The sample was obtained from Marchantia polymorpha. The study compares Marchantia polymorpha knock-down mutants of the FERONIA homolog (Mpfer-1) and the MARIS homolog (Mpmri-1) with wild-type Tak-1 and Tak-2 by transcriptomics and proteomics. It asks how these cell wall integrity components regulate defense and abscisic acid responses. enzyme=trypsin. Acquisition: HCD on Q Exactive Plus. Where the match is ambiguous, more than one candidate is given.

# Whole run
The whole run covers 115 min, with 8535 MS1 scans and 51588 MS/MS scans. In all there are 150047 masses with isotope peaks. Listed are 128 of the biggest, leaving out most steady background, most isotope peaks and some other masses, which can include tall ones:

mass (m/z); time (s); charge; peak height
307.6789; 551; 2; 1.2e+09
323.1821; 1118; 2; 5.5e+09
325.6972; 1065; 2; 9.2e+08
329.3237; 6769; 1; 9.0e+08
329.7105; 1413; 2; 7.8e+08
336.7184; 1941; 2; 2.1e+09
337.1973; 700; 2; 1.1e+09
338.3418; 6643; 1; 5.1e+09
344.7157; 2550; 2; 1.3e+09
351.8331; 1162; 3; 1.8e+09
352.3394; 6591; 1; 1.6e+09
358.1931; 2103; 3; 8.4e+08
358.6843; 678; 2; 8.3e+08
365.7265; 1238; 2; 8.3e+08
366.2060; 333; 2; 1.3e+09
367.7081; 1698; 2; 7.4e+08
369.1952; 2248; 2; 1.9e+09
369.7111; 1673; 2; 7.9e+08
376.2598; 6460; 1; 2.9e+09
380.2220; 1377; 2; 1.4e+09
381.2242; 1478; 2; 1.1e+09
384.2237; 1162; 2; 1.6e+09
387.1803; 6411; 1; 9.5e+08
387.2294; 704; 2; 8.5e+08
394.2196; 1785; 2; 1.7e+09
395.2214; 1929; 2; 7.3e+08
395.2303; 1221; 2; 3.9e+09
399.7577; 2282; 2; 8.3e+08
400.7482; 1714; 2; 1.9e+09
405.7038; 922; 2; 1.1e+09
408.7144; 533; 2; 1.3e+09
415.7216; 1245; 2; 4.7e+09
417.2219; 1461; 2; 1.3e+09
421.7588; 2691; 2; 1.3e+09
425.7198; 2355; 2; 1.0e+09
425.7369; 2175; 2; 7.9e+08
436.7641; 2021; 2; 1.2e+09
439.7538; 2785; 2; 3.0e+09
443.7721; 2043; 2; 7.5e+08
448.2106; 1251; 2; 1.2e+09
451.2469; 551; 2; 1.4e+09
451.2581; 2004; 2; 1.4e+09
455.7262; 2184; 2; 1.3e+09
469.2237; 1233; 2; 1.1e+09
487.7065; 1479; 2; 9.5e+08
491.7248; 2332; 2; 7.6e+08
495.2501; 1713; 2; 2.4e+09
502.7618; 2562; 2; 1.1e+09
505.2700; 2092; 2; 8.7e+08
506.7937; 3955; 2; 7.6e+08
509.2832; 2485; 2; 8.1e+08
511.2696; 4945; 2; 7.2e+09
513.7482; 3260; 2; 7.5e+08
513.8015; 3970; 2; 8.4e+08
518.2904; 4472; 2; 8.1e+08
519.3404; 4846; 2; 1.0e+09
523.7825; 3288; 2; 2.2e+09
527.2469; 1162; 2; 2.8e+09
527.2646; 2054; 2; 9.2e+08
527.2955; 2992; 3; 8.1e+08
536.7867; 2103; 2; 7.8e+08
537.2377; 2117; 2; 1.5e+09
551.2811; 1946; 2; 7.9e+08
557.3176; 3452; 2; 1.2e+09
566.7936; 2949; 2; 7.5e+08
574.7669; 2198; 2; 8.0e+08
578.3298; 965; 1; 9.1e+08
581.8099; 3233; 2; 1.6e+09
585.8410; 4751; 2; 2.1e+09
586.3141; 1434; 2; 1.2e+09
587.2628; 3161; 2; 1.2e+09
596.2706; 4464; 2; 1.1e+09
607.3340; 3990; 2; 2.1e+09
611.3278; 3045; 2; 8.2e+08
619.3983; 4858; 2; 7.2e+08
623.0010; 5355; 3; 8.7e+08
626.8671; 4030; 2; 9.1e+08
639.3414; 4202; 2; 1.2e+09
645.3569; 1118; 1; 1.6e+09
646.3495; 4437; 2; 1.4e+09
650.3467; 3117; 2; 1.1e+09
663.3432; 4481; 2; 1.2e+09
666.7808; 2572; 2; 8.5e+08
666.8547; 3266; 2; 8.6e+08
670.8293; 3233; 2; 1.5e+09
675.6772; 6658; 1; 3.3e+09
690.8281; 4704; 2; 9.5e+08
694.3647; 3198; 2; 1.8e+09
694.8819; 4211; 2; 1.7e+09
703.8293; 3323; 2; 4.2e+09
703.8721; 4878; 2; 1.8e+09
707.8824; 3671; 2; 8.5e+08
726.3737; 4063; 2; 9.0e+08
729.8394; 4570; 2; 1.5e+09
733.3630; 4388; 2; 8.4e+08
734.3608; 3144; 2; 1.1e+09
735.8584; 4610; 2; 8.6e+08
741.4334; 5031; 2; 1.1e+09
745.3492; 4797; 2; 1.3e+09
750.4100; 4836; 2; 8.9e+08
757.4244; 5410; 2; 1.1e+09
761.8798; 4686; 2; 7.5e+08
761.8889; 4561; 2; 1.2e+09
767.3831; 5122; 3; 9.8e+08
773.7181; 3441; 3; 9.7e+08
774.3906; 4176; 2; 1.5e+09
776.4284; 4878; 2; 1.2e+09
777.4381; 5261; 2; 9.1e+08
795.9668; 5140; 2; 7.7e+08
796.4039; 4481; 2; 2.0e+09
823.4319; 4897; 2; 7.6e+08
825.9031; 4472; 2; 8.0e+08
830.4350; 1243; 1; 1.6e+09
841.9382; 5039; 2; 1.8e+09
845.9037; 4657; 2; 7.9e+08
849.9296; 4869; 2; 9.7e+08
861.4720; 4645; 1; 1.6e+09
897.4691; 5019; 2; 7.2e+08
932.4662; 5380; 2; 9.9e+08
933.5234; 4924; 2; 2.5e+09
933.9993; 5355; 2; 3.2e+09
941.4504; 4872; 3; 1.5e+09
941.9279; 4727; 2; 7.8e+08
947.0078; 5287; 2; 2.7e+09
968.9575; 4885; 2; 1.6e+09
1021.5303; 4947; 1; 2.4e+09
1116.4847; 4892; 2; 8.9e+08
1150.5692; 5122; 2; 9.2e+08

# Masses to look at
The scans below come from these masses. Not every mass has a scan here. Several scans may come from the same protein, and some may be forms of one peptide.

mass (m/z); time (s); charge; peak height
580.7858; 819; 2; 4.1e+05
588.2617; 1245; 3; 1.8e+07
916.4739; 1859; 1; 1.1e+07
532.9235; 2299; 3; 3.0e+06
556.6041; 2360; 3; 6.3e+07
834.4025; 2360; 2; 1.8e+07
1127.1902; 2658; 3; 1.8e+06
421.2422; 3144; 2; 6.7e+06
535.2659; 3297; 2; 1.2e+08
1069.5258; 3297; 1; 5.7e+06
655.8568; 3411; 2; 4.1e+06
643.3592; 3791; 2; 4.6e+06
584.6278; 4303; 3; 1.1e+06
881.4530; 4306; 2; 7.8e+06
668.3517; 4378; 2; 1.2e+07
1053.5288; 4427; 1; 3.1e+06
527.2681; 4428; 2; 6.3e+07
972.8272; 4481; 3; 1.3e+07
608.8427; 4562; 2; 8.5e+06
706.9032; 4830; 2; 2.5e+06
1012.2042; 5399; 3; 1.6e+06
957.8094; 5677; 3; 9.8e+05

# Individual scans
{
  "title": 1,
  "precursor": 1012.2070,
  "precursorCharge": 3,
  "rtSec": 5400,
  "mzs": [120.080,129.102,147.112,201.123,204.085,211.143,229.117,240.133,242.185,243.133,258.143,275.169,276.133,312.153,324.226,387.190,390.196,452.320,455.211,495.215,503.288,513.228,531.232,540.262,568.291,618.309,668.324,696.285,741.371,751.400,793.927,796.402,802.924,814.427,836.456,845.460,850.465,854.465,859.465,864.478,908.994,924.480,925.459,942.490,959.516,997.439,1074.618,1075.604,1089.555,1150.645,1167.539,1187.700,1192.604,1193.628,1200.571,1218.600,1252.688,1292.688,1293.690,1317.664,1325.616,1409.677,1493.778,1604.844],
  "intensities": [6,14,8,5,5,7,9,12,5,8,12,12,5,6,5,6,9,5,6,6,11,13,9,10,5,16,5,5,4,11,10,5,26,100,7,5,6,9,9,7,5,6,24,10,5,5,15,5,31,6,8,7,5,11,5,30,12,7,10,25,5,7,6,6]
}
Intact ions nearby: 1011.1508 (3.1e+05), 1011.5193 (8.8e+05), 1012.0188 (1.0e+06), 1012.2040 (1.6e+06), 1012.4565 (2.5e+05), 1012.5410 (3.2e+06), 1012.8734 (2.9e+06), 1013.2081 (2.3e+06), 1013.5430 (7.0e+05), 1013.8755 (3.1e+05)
ID: GSIEGSPIIKPAPVEEIVEFQPVDLDQK (0.99)
Peak labels:
ion	m/z
imm(F)	120.080
y1-H2O	129.102
y1	147.112
int SI	201.123
int PI	211.143
int VE	229.117
b3-H2O	240.133
int IK	242.185
int IE	243.133
b3	258.143
y2	275.169
int FQ	276.133
int PVD	312.153
int PII	324.226
b4	387.190
y3	390.196
int PIIK	452.320
int PVEE	455.211
y4	503.288
b6-H2O	513.228
b6	531.232
int PVDLD	540.262
y5	618.309
int PVDLDQ	668.324
b8	741.371
b16-H2O++	793.927
b16++	802.924
y7	814.427
b9-H2O	836.456
b17-H2O++	850.465
b9	854.465
b17++	859.465
b18++	908.994
y8-H2O	924.480
y8-NH3	925.459
y8	942.490
y9	1089.555
b12	1150.645
y10-H2O	1200.571
y10	1218.600
y22++	1252.688
y11	1317.664
b16	1604.844

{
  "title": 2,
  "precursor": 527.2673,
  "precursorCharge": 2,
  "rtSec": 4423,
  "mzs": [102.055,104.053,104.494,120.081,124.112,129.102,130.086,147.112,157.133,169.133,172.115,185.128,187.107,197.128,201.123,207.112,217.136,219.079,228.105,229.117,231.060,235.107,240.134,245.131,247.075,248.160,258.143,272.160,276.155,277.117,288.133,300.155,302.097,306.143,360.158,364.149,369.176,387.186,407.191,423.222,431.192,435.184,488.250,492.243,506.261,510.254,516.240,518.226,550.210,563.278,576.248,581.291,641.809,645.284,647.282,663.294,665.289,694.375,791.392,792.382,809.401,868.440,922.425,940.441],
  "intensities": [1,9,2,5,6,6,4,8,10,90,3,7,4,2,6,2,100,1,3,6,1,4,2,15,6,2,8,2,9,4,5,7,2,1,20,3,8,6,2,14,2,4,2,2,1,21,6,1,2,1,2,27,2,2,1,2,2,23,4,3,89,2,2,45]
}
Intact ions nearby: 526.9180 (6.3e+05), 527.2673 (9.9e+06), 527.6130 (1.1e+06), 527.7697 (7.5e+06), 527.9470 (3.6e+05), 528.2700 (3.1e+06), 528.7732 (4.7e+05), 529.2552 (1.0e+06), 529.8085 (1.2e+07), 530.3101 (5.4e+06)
ID: IMDIASFEK (0.99)
Peak labels:
ion	m/z
imm(E)	102.055
imm(M)	104.053
imm(F)	120.081
y1-H2O	129.102
y1-NH3	130.086
y1	147.112
int IA-CO	157.133
int IA	185.128
int DI-CO	201.123
int SF-CO	207.112
a2	217.136
int MD-CO	219.079
int DI	229.117
int SF	235.107
b2	245.131
int MD	247.075
y2-H2O	258.143
int IAS	272.160
y2	276.155
int FE	277.117
int ASF-H2O	288.133
int DIA	300.155
int ASF	306.143
b3	360.158
int SFE	364.149
int DIAS	387.186
y3	423.222
int MDIA	431.192
int ASFE	435.184
y4-H2O	492.243
y4	510.254
y5-H2O	563.278
y5	581.291
y6	694.375
y7-H2O	791.392
y7-NH3	792.382
y7	809.401
y8-H2O	922.425
y8	940.441

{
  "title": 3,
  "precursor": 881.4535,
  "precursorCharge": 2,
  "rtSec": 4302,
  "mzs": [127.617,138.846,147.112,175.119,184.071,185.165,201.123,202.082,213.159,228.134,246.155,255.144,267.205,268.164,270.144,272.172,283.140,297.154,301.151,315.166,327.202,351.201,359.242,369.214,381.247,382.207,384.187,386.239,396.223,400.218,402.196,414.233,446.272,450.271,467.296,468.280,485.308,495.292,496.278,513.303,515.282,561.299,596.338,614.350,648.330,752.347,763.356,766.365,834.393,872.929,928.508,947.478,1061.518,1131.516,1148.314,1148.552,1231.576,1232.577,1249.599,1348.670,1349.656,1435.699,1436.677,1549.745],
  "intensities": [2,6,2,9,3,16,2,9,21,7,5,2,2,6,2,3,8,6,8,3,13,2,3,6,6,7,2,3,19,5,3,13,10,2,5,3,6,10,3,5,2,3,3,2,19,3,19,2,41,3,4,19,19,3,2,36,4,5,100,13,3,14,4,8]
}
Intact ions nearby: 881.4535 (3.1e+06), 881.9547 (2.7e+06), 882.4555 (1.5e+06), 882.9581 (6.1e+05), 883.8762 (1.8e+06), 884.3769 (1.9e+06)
ID: VLNSVTSNLADSDSLAR (0.99)
Peak labels:
ion	m/z
y1	175.119
int NS-H2O	184.071
a2	185.165
int VT	201.123
int NS	202.082
b2	213.159
int LN	228.134
y2	246.155
int NSV-H2O	283.140
int LNS-H2O	297.154
int NSV	301.151
int LNS	315.166
b3	327.202
y3	359.242
a4	386.239
b4-H2O	396.223
int NSVT	402.196
b4	414.233
y4	446.272
a5	485.308
b5-H2O	495.292
b5-NH3	496.278
b5	513.303
y5	561.299
b6-H2O	596.338
b6	614.350
y6	648.330
y7	763.356
y15-H2O++	766.365
y8	834.393
precursor-NH3++	872.929
b9	928.508
y9	947.478
y10	1061.518
y11-NH3	1131.516
y11	1148.552
y12-NH3	1232.577
y12	1249.599
y13	1348.670
y14	1435.699
y15	1549.745

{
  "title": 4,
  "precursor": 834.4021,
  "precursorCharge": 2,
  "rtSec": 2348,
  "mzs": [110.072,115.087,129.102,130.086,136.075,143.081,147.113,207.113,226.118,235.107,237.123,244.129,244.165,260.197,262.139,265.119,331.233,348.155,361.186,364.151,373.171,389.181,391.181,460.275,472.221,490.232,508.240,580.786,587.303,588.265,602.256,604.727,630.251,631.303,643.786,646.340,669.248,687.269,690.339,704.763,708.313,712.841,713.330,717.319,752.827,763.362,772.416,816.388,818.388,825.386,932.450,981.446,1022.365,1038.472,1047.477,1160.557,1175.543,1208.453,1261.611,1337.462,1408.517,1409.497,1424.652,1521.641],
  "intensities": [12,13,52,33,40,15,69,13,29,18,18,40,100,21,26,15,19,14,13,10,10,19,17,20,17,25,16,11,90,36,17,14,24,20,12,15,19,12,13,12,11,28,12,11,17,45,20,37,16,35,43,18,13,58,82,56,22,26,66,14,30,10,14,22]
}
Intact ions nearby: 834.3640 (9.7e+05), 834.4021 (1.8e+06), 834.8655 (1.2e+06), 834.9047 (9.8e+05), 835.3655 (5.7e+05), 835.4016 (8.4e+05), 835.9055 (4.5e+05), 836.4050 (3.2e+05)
ID: AATYTIDC[Carbamidomethyl]GKPVEDK (0.99)
Peak labels:
ion	m/z
a2	115.087
y1-H2O	129.102
y1-NH3	130.086
imm(Y)	136.075
b2	143.081
y1	147.113
b3-H2O	226.118
int TY-CO	237.123
b3	244.129
y2	262.139
int TY	265.119
y3-H2O	373.171
b4-H2O	389.181
y3	391.181
b5-H2O	490.232
b5	508.240
y10++	580.786
y5	587.303
y11++	631.303
y12++	712.841
b14-NH3++	752.827
y13++	763.362
y7	772.416
precursor-H2O++	825.386
y8	932.450
y9	1047.477
y10	1160.557
y11	1261.611
Probably co-isolated: YAEEHGYGDADEAIK/2 at m/z 834.36, with b2 235.107, y2 260.197, y3 331.233, b3 364.151, y4 460.275, b5 630.251, y6 646.340, b6 687.269, y8 818.388, y9 981.446, y10 1038.472, b11 1208.453

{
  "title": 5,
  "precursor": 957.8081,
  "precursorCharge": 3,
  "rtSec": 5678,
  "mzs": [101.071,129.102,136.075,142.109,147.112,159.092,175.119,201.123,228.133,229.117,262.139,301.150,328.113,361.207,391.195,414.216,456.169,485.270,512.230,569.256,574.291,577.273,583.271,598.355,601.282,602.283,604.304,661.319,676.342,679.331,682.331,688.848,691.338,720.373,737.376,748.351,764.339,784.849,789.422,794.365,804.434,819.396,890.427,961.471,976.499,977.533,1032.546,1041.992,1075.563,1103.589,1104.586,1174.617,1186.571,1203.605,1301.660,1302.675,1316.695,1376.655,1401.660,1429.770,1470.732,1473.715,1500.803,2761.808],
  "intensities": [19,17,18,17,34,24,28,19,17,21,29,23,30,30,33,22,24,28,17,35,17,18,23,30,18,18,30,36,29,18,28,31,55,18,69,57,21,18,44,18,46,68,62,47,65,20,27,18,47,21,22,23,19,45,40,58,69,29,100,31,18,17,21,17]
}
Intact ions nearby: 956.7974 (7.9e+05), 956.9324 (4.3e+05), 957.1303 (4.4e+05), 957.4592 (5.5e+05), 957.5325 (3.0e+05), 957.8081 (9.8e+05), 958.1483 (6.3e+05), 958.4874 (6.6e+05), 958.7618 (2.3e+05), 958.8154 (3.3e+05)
ID: WVQYVLPEDNILPDDLAAASSAADAAR (0.90)
Peak labels:
ion	m/z
imm(Q)	101.071
imm(Y)	136.075
imm(W)	159.092
y1	175.119
int AAAS	301.150
int PDD	328.113
int VQY	391.195
b3	414.216
int PEDN	456.169
int PDDLA	512.230
int PEDNI	569.256
y6	574.291
b4	577.273
int PDDLAA	583.271
y7	661.319
b5	676.342
y8	748.351
b6	789.422
y9	819.396
y10	890.427
y11	961.471
y21++	1041.992
y15	1401.660
b12	1470.732

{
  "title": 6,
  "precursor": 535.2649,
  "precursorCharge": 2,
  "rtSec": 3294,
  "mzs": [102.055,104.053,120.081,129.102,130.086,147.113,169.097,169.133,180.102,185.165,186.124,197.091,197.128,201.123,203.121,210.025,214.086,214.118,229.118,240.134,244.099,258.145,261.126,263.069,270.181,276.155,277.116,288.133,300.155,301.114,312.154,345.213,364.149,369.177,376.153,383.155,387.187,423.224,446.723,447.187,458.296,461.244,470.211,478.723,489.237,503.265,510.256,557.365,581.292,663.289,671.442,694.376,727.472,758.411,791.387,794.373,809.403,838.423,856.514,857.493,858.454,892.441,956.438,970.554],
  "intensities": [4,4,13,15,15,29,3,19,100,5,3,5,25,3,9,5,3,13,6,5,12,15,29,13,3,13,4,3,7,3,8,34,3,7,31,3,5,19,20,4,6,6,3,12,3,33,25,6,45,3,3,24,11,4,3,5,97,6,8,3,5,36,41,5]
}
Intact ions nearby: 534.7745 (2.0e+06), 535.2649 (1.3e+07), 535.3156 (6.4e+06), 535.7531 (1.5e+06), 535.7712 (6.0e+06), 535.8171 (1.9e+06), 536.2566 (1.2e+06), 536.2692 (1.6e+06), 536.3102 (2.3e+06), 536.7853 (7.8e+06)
Relative to scan 2, the neutral mass is about 16.00 Da heavier. The peaks in common include scan 2's y1, y2, y3, y4, y5, y6 and y7. Shifted by that mass: that scan's b2 to 261.126, b3 to 376.153, y8 to 956.438.
ID: IM[Oxidation]DIASFEK (0.99)
Peak labels:
ion	m/z
imm(E)	102.055
imm(M)	104.053
imm(F)	120.081
y1-H2O	129.102
y1-NH3	130.086
y1	147.113
b2-CH4SO	197.128
int DI-CO	201.123
int DI	229.118
y2-H2O	258.145
b2	261.126
int M[Oxidation]D	263.069
y2	276.155
int FE	277.116
int DIA	300.155
b3-CH4SO	312.154
int SFE	364.149
b3	376.153
int DIAS	387.187
y3	423.224
y8-CH4SO++	446.723
int M[Oxidation]DIA	447.187
a4	461.244
y8-NH3++	470.211
y8++	478.723
b4	489.237
precursor-CH4SO++	503.265
y4	510.256
y5	581.292
y6	694.376
y7-H2O	791.387
b7	794.373
y7	809.403
y8-CH4SO	892.441
y8	956.438
Probably co-isolated: VNEGLVIPTK/2 at m/z 535.32, with b2 214.118, y3 345.213, y4 458.296, y5 557.365, y7 727.472, y8 856.514, y9 970.554

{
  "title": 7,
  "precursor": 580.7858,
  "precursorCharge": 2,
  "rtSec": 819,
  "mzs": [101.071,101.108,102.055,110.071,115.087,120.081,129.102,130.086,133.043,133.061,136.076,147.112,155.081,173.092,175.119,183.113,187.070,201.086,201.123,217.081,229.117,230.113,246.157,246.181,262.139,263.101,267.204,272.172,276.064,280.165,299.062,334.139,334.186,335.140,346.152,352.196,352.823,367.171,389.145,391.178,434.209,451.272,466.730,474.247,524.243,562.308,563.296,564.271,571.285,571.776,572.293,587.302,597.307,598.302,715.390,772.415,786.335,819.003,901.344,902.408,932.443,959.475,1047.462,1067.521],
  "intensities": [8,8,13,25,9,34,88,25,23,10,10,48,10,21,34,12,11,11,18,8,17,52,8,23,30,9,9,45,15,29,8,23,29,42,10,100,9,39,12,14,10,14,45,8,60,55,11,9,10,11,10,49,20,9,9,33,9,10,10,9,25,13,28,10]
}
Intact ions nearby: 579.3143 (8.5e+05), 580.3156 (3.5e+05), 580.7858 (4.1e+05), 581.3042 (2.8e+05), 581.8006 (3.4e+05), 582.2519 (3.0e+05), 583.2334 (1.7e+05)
Against scan 4, the neutral mass is about 507.23 Da lighter. Shared peaks include that scan's y1, y2, y3, y5, y7, y8 and y9.
ID: IDC[Carbamidomethyl]GKPVEDK (0.99)
Peak labels:
ion	m/z
imm(K)	101.108
imm(E)	102.055
y1-H2O	129.102
y1-NH3	130.086
imm(C(cam))	133.043
y1	147.112
a2	201.123
b2	229.117
y2	262.139
int C[Carbamidomethyl]GK	346.152
b3	389.145
y3	391.178
y8++	466.730
y9++	524.243
precursor-H2O++	571.776
y5	587.302
y6	715.390
y7	772.415
y8	932.443
y9	1047.462

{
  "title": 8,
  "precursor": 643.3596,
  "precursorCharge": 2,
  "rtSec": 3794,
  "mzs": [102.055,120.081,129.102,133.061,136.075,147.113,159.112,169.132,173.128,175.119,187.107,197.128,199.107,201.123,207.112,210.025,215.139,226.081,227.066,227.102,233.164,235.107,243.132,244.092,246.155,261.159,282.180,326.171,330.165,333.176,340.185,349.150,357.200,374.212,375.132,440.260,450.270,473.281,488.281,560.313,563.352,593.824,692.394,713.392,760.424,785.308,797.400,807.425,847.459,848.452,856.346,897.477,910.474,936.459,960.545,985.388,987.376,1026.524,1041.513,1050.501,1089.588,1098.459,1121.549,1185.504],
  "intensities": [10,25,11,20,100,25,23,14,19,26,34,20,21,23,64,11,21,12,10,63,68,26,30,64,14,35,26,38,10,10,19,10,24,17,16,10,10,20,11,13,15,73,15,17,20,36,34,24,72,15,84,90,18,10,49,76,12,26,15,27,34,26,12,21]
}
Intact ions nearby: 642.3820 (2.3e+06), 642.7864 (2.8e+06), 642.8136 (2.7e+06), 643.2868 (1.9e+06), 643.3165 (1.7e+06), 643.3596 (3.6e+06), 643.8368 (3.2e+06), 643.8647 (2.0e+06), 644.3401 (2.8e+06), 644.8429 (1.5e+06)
ID: VPEISTVNAISR (0.99)
Peak labels:
ion	m/z
imm(E)	102.055
a2	169.132
y1	175.119
b2	197.128
b3	326.171
y5	560.313
y11++	593.824
y7	760.424
y8	847.459
y9	960.545
y10	1089.588
Probably co-isolated: FIEPSPQAIER/2 at m/z 643.84, with b2 261.159, y4 488.281, y6 713.392, y8 897.477, y9 1026.524

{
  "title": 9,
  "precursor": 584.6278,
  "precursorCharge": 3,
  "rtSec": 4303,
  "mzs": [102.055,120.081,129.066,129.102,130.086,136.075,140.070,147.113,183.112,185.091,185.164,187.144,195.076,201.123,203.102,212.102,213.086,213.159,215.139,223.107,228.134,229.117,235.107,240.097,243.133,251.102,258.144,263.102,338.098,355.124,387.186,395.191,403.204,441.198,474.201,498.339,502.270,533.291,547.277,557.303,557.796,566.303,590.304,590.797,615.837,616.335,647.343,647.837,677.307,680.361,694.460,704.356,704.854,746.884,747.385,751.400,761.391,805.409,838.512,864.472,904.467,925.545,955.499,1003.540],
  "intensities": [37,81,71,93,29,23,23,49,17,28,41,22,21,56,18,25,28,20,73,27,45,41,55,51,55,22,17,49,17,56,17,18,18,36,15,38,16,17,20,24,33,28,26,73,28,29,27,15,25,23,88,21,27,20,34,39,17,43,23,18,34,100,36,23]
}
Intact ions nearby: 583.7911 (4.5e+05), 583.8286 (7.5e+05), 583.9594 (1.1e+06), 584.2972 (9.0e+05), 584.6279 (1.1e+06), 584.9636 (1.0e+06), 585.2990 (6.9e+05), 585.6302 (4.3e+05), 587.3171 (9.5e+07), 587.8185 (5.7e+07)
ID: no reliable match

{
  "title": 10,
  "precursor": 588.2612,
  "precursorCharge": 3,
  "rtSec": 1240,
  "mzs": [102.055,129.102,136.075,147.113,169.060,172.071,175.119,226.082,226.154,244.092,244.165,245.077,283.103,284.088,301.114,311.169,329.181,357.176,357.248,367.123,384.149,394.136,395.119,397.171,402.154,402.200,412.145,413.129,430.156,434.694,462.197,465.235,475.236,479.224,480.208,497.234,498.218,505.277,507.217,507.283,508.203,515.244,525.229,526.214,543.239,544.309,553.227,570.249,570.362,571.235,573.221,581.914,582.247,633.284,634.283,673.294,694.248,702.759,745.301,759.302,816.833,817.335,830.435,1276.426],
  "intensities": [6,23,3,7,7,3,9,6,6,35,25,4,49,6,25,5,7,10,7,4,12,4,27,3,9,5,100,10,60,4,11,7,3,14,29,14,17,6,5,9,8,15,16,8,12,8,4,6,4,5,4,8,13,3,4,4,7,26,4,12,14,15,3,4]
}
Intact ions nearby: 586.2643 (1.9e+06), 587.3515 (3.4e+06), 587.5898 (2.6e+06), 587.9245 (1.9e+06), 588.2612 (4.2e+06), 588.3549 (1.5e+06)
ID: KGDDGDEDGDREDLPK picked at isotope +2 (0.90)
Peak labels:
ion	m/z
imm(E)	102.055
y1-H2O	129.102
y1	147.113
y2-H2O	226.154
y2	244.165
y3	357.248
y8++	465.235
precursor-NH3+++	581.914
precursor-NH3+++ isotope	582.247
y12++	673.294
b13-NH3++	694.248
b13++	702.759
b14++	759.302
y15++	816.833
y15++ isotope	817.335

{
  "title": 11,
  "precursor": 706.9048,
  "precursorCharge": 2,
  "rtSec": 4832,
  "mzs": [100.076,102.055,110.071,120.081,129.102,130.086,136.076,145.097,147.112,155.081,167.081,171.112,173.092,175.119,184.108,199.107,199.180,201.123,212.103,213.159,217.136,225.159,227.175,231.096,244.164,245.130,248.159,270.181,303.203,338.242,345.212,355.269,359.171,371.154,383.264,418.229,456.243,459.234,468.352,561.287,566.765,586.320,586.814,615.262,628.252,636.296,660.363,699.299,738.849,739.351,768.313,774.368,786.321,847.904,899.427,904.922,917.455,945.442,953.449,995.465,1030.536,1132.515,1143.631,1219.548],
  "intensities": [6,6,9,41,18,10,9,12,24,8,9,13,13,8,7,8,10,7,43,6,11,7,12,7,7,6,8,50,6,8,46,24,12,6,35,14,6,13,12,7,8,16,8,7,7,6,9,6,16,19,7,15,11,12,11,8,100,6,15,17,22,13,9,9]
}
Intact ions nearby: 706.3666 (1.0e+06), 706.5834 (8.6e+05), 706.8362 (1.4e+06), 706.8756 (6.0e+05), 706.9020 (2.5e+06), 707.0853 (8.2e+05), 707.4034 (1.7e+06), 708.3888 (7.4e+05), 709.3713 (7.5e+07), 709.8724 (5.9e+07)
ID: LGVILPDSSLN[Deamidated]GVK (0.98)
Peak labels:
ion	m/z
y1-H2O	129.102
y1-NH3	130.086
y1	147.112
b2	171.112
b3	270.181
y3	303.203
a4	355.269
b4	383.264
y4	418.229
y9++	459.234
int PDSSLN[Deamidated]	615.262
y9	917.455
y10	1030.536
y11	1143.631

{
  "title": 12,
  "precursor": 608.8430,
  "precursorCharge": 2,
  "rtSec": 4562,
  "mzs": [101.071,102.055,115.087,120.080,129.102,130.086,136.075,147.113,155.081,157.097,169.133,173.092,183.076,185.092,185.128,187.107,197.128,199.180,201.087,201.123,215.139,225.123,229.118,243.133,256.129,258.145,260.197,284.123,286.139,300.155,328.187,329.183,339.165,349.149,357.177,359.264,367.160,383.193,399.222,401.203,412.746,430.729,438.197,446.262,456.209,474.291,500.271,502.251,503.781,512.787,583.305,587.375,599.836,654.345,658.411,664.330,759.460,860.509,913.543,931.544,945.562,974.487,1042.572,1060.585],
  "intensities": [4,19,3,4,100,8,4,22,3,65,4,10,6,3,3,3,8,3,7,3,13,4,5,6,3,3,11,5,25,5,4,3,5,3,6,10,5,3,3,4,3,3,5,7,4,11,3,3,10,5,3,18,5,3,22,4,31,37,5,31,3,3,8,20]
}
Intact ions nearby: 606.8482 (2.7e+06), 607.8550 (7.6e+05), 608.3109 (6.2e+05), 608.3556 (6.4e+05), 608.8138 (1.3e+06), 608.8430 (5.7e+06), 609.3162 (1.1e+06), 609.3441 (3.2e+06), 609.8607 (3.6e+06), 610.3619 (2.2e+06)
ID: GVEATTALDVLK (0.99)
Peak labels:
ion	m/z
imm(E)	102.055
a2	129.102
y1-NH3	130.086
y1	147.113
int AT-H2O	155.081
b2	157.097
int AT	173.092
int EA-H2O	183.076
int AL	185.128
int EA	201.087
int VE-CO	201.123
int VE	229.118
a3	258.145
y2	260.197
b3	286.139
int VEA	300.155
int LDV	328.187
a4	329.183
b4-H2O	339.165
b4	357.177
y3	359.264
int ALDV	399.222
int VEAT	401.203
y4	474.291
y5	587.375
precursor-H2O++	599.836
y6	658.411
y7	759.460
y8	860.509
y9	931.544
y10-H2O	1042.572
y10	1060.585

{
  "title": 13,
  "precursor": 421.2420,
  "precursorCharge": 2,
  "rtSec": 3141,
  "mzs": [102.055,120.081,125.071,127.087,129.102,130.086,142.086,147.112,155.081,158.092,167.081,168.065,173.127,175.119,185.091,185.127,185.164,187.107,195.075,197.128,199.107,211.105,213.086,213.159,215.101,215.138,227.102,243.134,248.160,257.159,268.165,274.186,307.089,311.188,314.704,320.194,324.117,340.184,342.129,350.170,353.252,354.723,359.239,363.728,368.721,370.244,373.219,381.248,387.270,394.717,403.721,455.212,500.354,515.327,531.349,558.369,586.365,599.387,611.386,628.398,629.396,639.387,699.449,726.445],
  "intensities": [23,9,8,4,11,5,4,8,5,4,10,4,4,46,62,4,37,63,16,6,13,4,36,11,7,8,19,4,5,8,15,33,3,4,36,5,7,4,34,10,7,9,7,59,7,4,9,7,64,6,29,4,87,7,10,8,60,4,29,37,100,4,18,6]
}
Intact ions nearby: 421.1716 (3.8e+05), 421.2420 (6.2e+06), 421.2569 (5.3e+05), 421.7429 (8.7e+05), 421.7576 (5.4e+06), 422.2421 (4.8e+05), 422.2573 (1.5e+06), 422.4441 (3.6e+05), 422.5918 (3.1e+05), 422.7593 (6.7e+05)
ID: DPELLVR (0.99)
Peak labels:
ion	m/z
imm(E)	102.055
y1-NH3	158.092
y1	175.119
a2	185.091
int LV-CO	185.164
b2-H2O	195.075
int PE-CO	199.107
b2	213.086
int LV	213.159
int EL-CO	215.138
int PE	227.102
int EL	243.134
y2-NH3	257.159
y2	274.186
b3-H2O	324.117
int PEL	340.184
b3	342.129
y6-H2O++	354.723
y6++	363.728
y3-NH3	370.244
y3	387.270
b4	455.212
y4	500.354
y5-H2O	611.386
y5	629.396
y6	726.445

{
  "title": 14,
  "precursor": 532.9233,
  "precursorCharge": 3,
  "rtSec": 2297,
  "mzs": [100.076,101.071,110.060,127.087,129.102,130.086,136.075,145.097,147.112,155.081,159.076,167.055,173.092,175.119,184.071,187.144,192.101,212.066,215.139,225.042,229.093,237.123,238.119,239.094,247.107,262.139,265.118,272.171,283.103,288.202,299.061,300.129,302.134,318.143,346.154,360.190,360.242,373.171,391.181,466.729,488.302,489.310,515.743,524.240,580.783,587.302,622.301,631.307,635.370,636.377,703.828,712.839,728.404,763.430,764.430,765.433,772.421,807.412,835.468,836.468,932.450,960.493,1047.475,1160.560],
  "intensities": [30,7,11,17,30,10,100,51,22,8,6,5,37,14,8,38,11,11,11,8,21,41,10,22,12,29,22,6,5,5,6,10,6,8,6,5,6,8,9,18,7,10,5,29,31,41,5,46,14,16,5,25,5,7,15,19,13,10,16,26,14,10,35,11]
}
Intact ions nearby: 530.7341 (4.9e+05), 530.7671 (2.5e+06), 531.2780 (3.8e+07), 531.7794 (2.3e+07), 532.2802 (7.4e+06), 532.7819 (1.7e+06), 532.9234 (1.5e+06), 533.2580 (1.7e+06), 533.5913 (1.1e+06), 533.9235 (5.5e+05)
Compared with scan 4, this peptide measures about 71.04 Da lighter. Shared peaks include scan 4's y5, y7, y8, y9, y10, y10++, y11++ and y12++. Moved by the same mass: scan 4's b3 to 173.092 (b2 here).
ID: ATYTIDC[Carbamidomethyl]GKPVEDK (0.99)
Peak labels:
ion	m/z
y1-H2O	129.102
y1-NH3	130.086
imm(Y)	136.075
a2	145.097
y1	147.112
b2-H2O	155.081
b2	173.092
int TI-CO	187.144
int TI	215.139
int TY-CO	237.123
int TY-H2O	247.107
y2	262.139
int TY	265.118
b3-H2O	318.143
int C[Carbamidomethyl]GK	346.154
y3-H2O	373.171
y3	391.181
y8++	466.729
y9++	524.240
y10++	580.783
y5	587.302
y11-H2O++	622.301
y11++	631.307
y12-H2O++	703.828
y12++	712.839
y7	772.421
y8	932.450
y9	1047.475
y10	1160.560

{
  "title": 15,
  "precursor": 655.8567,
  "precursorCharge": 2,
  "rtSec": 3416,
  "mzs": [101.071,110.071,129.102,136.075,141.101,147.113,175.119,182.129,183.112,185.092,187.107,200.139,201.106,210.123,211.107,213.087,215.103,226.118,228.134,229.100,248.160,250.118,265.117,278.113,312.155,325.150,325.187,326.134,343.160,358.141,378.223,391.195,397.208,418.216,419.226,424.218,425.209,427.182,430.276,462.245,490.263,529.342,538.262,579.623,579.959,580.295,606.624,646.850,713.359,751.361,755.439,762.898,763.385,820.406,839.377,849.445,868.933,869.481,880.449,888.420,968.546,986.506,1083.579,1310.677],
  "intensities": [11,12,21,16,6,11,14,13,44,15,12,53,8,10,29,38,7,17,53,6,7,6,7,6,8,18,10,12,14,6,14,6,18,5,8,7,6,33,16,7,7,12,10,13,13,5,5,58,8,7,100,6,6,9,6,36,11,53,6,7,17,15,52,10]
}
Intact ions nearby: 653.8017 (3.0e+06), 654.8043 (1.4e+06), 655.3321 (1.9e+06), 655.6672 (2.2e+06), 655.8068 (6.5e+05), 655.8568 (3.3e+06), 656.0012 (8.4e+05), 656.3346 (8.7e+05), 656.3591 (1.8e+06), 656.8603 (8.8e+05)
ID: QVDVNPEVGVVR (0.99)
Peak labels:
ion	m/z
a1	101.071
y1	175.119
int VD-CO	187.107
a2	200.139
b2-H2O	210.123
b2-NH3	211.107
int VD	215.103
b2	228.134
b3-H2O	325.150
b3-NH3	326.134
b3	343.160
y7++	378.223
b4-H2O	424.218
y4	430.276
y5	529.342
b5-H2O	538.262
precursor-H2O++	646.850
y7	755.439
y8	869.481
y9	968.546
y10	1083.579
Probably co-isolated: INPDVDPQVHPYVATGNK/3 at m/z 655.33, with y1 147.113, b3 325.187, y4 419.226, y5 490.263, b7 751.361, y8 849.445, y9 986.506, y12 1310.677

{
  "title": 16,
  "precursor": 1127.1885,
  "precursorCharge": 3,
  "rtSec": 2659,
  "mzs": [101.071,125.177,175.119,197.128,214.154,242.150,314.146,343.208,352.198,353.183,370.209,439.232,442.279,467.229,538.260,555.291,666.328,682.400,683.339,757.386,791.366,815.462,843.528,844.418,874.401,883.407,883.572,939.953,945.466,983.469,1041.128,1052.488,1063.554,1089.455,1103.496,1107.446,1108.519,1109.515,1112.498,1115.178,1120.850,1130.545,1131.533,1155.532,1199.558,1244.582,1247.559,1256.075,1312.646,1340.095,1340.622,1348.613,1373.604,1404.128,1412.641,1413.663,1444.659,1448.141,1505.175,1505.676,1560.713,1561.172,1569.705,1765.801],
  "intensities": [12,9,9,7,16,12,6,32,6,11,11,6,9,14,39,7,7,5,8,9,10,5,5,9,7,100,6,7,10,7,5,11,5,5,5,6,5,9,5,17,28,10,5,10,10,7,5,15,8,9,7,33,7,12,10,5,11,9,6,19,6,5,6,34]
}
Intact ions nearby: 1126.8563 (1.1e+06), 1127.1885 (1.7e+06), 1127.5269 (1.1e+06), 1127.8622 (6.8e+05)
ID: QLQNAQGQNSSEQSIPSHAENGQTSGEEVPAR picked at isotope +1 (0.99)
Peak labels:
ion	m/z
a1	101.071
y1	175.119
int VP	197.128
a2	214.154
b2	242.150
int QNA	314.146
y3	343.208
b3-H2O	352.198
b3-NH3	353.183
b3	370.209
y4	442.279
b4-NH3	467.229
b5-NH3	538.260
b5	555.291
b6-NH3	666.328
b6	683.339
y7	757.386
y15++	791.366
y8	844.418
y17-H2O++	874.401
y17++	883.407
y18++	939.953
y9	945.466
y19++	983.469
b10-NH3	1052.488
y21-NH3++	1103.496
precursor-H2O+++	1120.850
y11	1130.545
y22++	1155.532
y12	1244.582
y24-NH3++	1247.559
y24++	1256.075
b26++	1340.095
y26++	1348.613
y27-NH3++	1404.128
y27++	1412.641
y14	1444.659
y28++	1448.141
y29++	1505.175
y29++ isotope	1505.676
y30-NH3++	1560.713
y17	1765.801

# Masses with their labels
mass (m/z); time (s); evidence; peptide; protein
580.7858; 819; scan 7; IDC[Carbamidomethyl]GKPVEDK; Large ribosomal subunit protein eL22 (A0A176VGD8)
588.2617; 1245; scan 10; KGDDGDEDGDREDLPK picked at isotope +2; DNA-directed RNA polymerase subunit beta (A0A176WSU4)
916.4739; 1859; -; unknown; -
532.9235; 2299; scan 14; ATYTIDC[Carbamidomethyl]GKPVEDK; Large ribosomal subunit protein eL22 (A0A176VGD8)
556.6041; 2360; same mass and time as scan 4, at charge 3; AATYTIDC[Carbamidomethyl]GKPVEDK; Large ribosomal subunit protein eL22 (A0A176VGD8)
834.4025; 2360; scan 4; AATYTIDC[Carbamidomethyl]GKPVEDK; Large ribosomal subunit protein eL22 (A0A176VGD8)
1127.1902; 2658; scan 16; QLQNAQGQNSSEQSIPSHAENGQTSGEEVPAR picked at isotope +1; Uncharacterized protein (A0A176W8E3)
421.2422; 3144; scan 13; DPELLVR; DNA-directed RNA polymerase subunit beta (A0A176WSU4)
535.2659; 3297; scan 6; IM[Oxidation]DIASFEK; Large ribosomal subunit protein eL22 (A0A176VGD8)
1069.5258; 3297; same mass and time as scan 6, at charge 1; IM[Oxidation]DIASFEK; Large ribosomal subunit protein eL22 (A0A176VGD8)
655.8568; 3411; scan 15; QVDVNPEVGVVR; DNA-directed RNA polymerase subunit beta (A0A176WSU4)
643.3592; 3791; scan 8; VPEISTVNAISR; Peptidase M16 C-terminal domain-containing protein (A0AAF6BXV2)
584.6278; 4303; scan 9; unknown; -
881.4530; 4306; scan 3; VLNSVTSNLADSDSLAR; Peptidase M16 C-terminal domain-containing protein (A0AAF6BXV2)
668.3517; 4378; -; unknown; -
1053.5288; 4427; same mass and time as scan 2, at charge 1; IMDIASFEK; Large ribosomal subunit protein eL22 (A0A176VGD8)
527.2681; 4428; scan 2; IMDIASFEK; Large ribosomal subunit protein eL22 (A0A176VGD8)
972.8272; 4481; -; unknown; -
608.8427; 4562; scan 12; GVEATTALDVLK; Peptidase M16 C-terminal domain-containing protein (A0AAF6BXV2)
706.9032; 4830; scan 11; LGVILPDSSLN[Deamidated]GVK; Uncharacterized protein (A0A176W8E3)
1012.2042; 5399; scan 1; GSIEGSPIIKPAPVEEIVEFQPVDLDQK; Uncharacterized protein (A0A176W8E3)
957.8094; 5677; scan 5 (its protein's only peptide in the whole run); WVQYVLPEDNILPDDLAAASSAADAAR; Peroxin-3 (A0A176VQS6) (rests on one peptide)

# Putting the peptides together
- Scans 1, 11 and 16: 3 peptides of Uncharacterized protein (AXG93_1617s1170, A0A176W8E3). These scans cover residues 79-110, 180-207 and 482-495 of its 1155 residues.
- Scans 2, 4, 6, 7 and 14: 4 peptides of Large ribosomal subunit protein eL22 (AXG93_1520s1030, A0A176VGD8). These scans cover residues 20-43 of its 129 residues.
- Scans 3, 8 and 12: 3 peptides of Peptidase M16 C-terminal domain-containing protein (Mp_7g09700, A0AAF6BXV2). These scans cover residues 424-435, 597-613 and 655-666 of its 715 residues.
- Scans 10, 13 and 15: 3 peptides of DNA-directed RNA polymerase subunit beta (AXG93_464s1090, A0A176WSU4). These scans cover residues 133-148, 628-634 and 642-653 of its 1235 residues.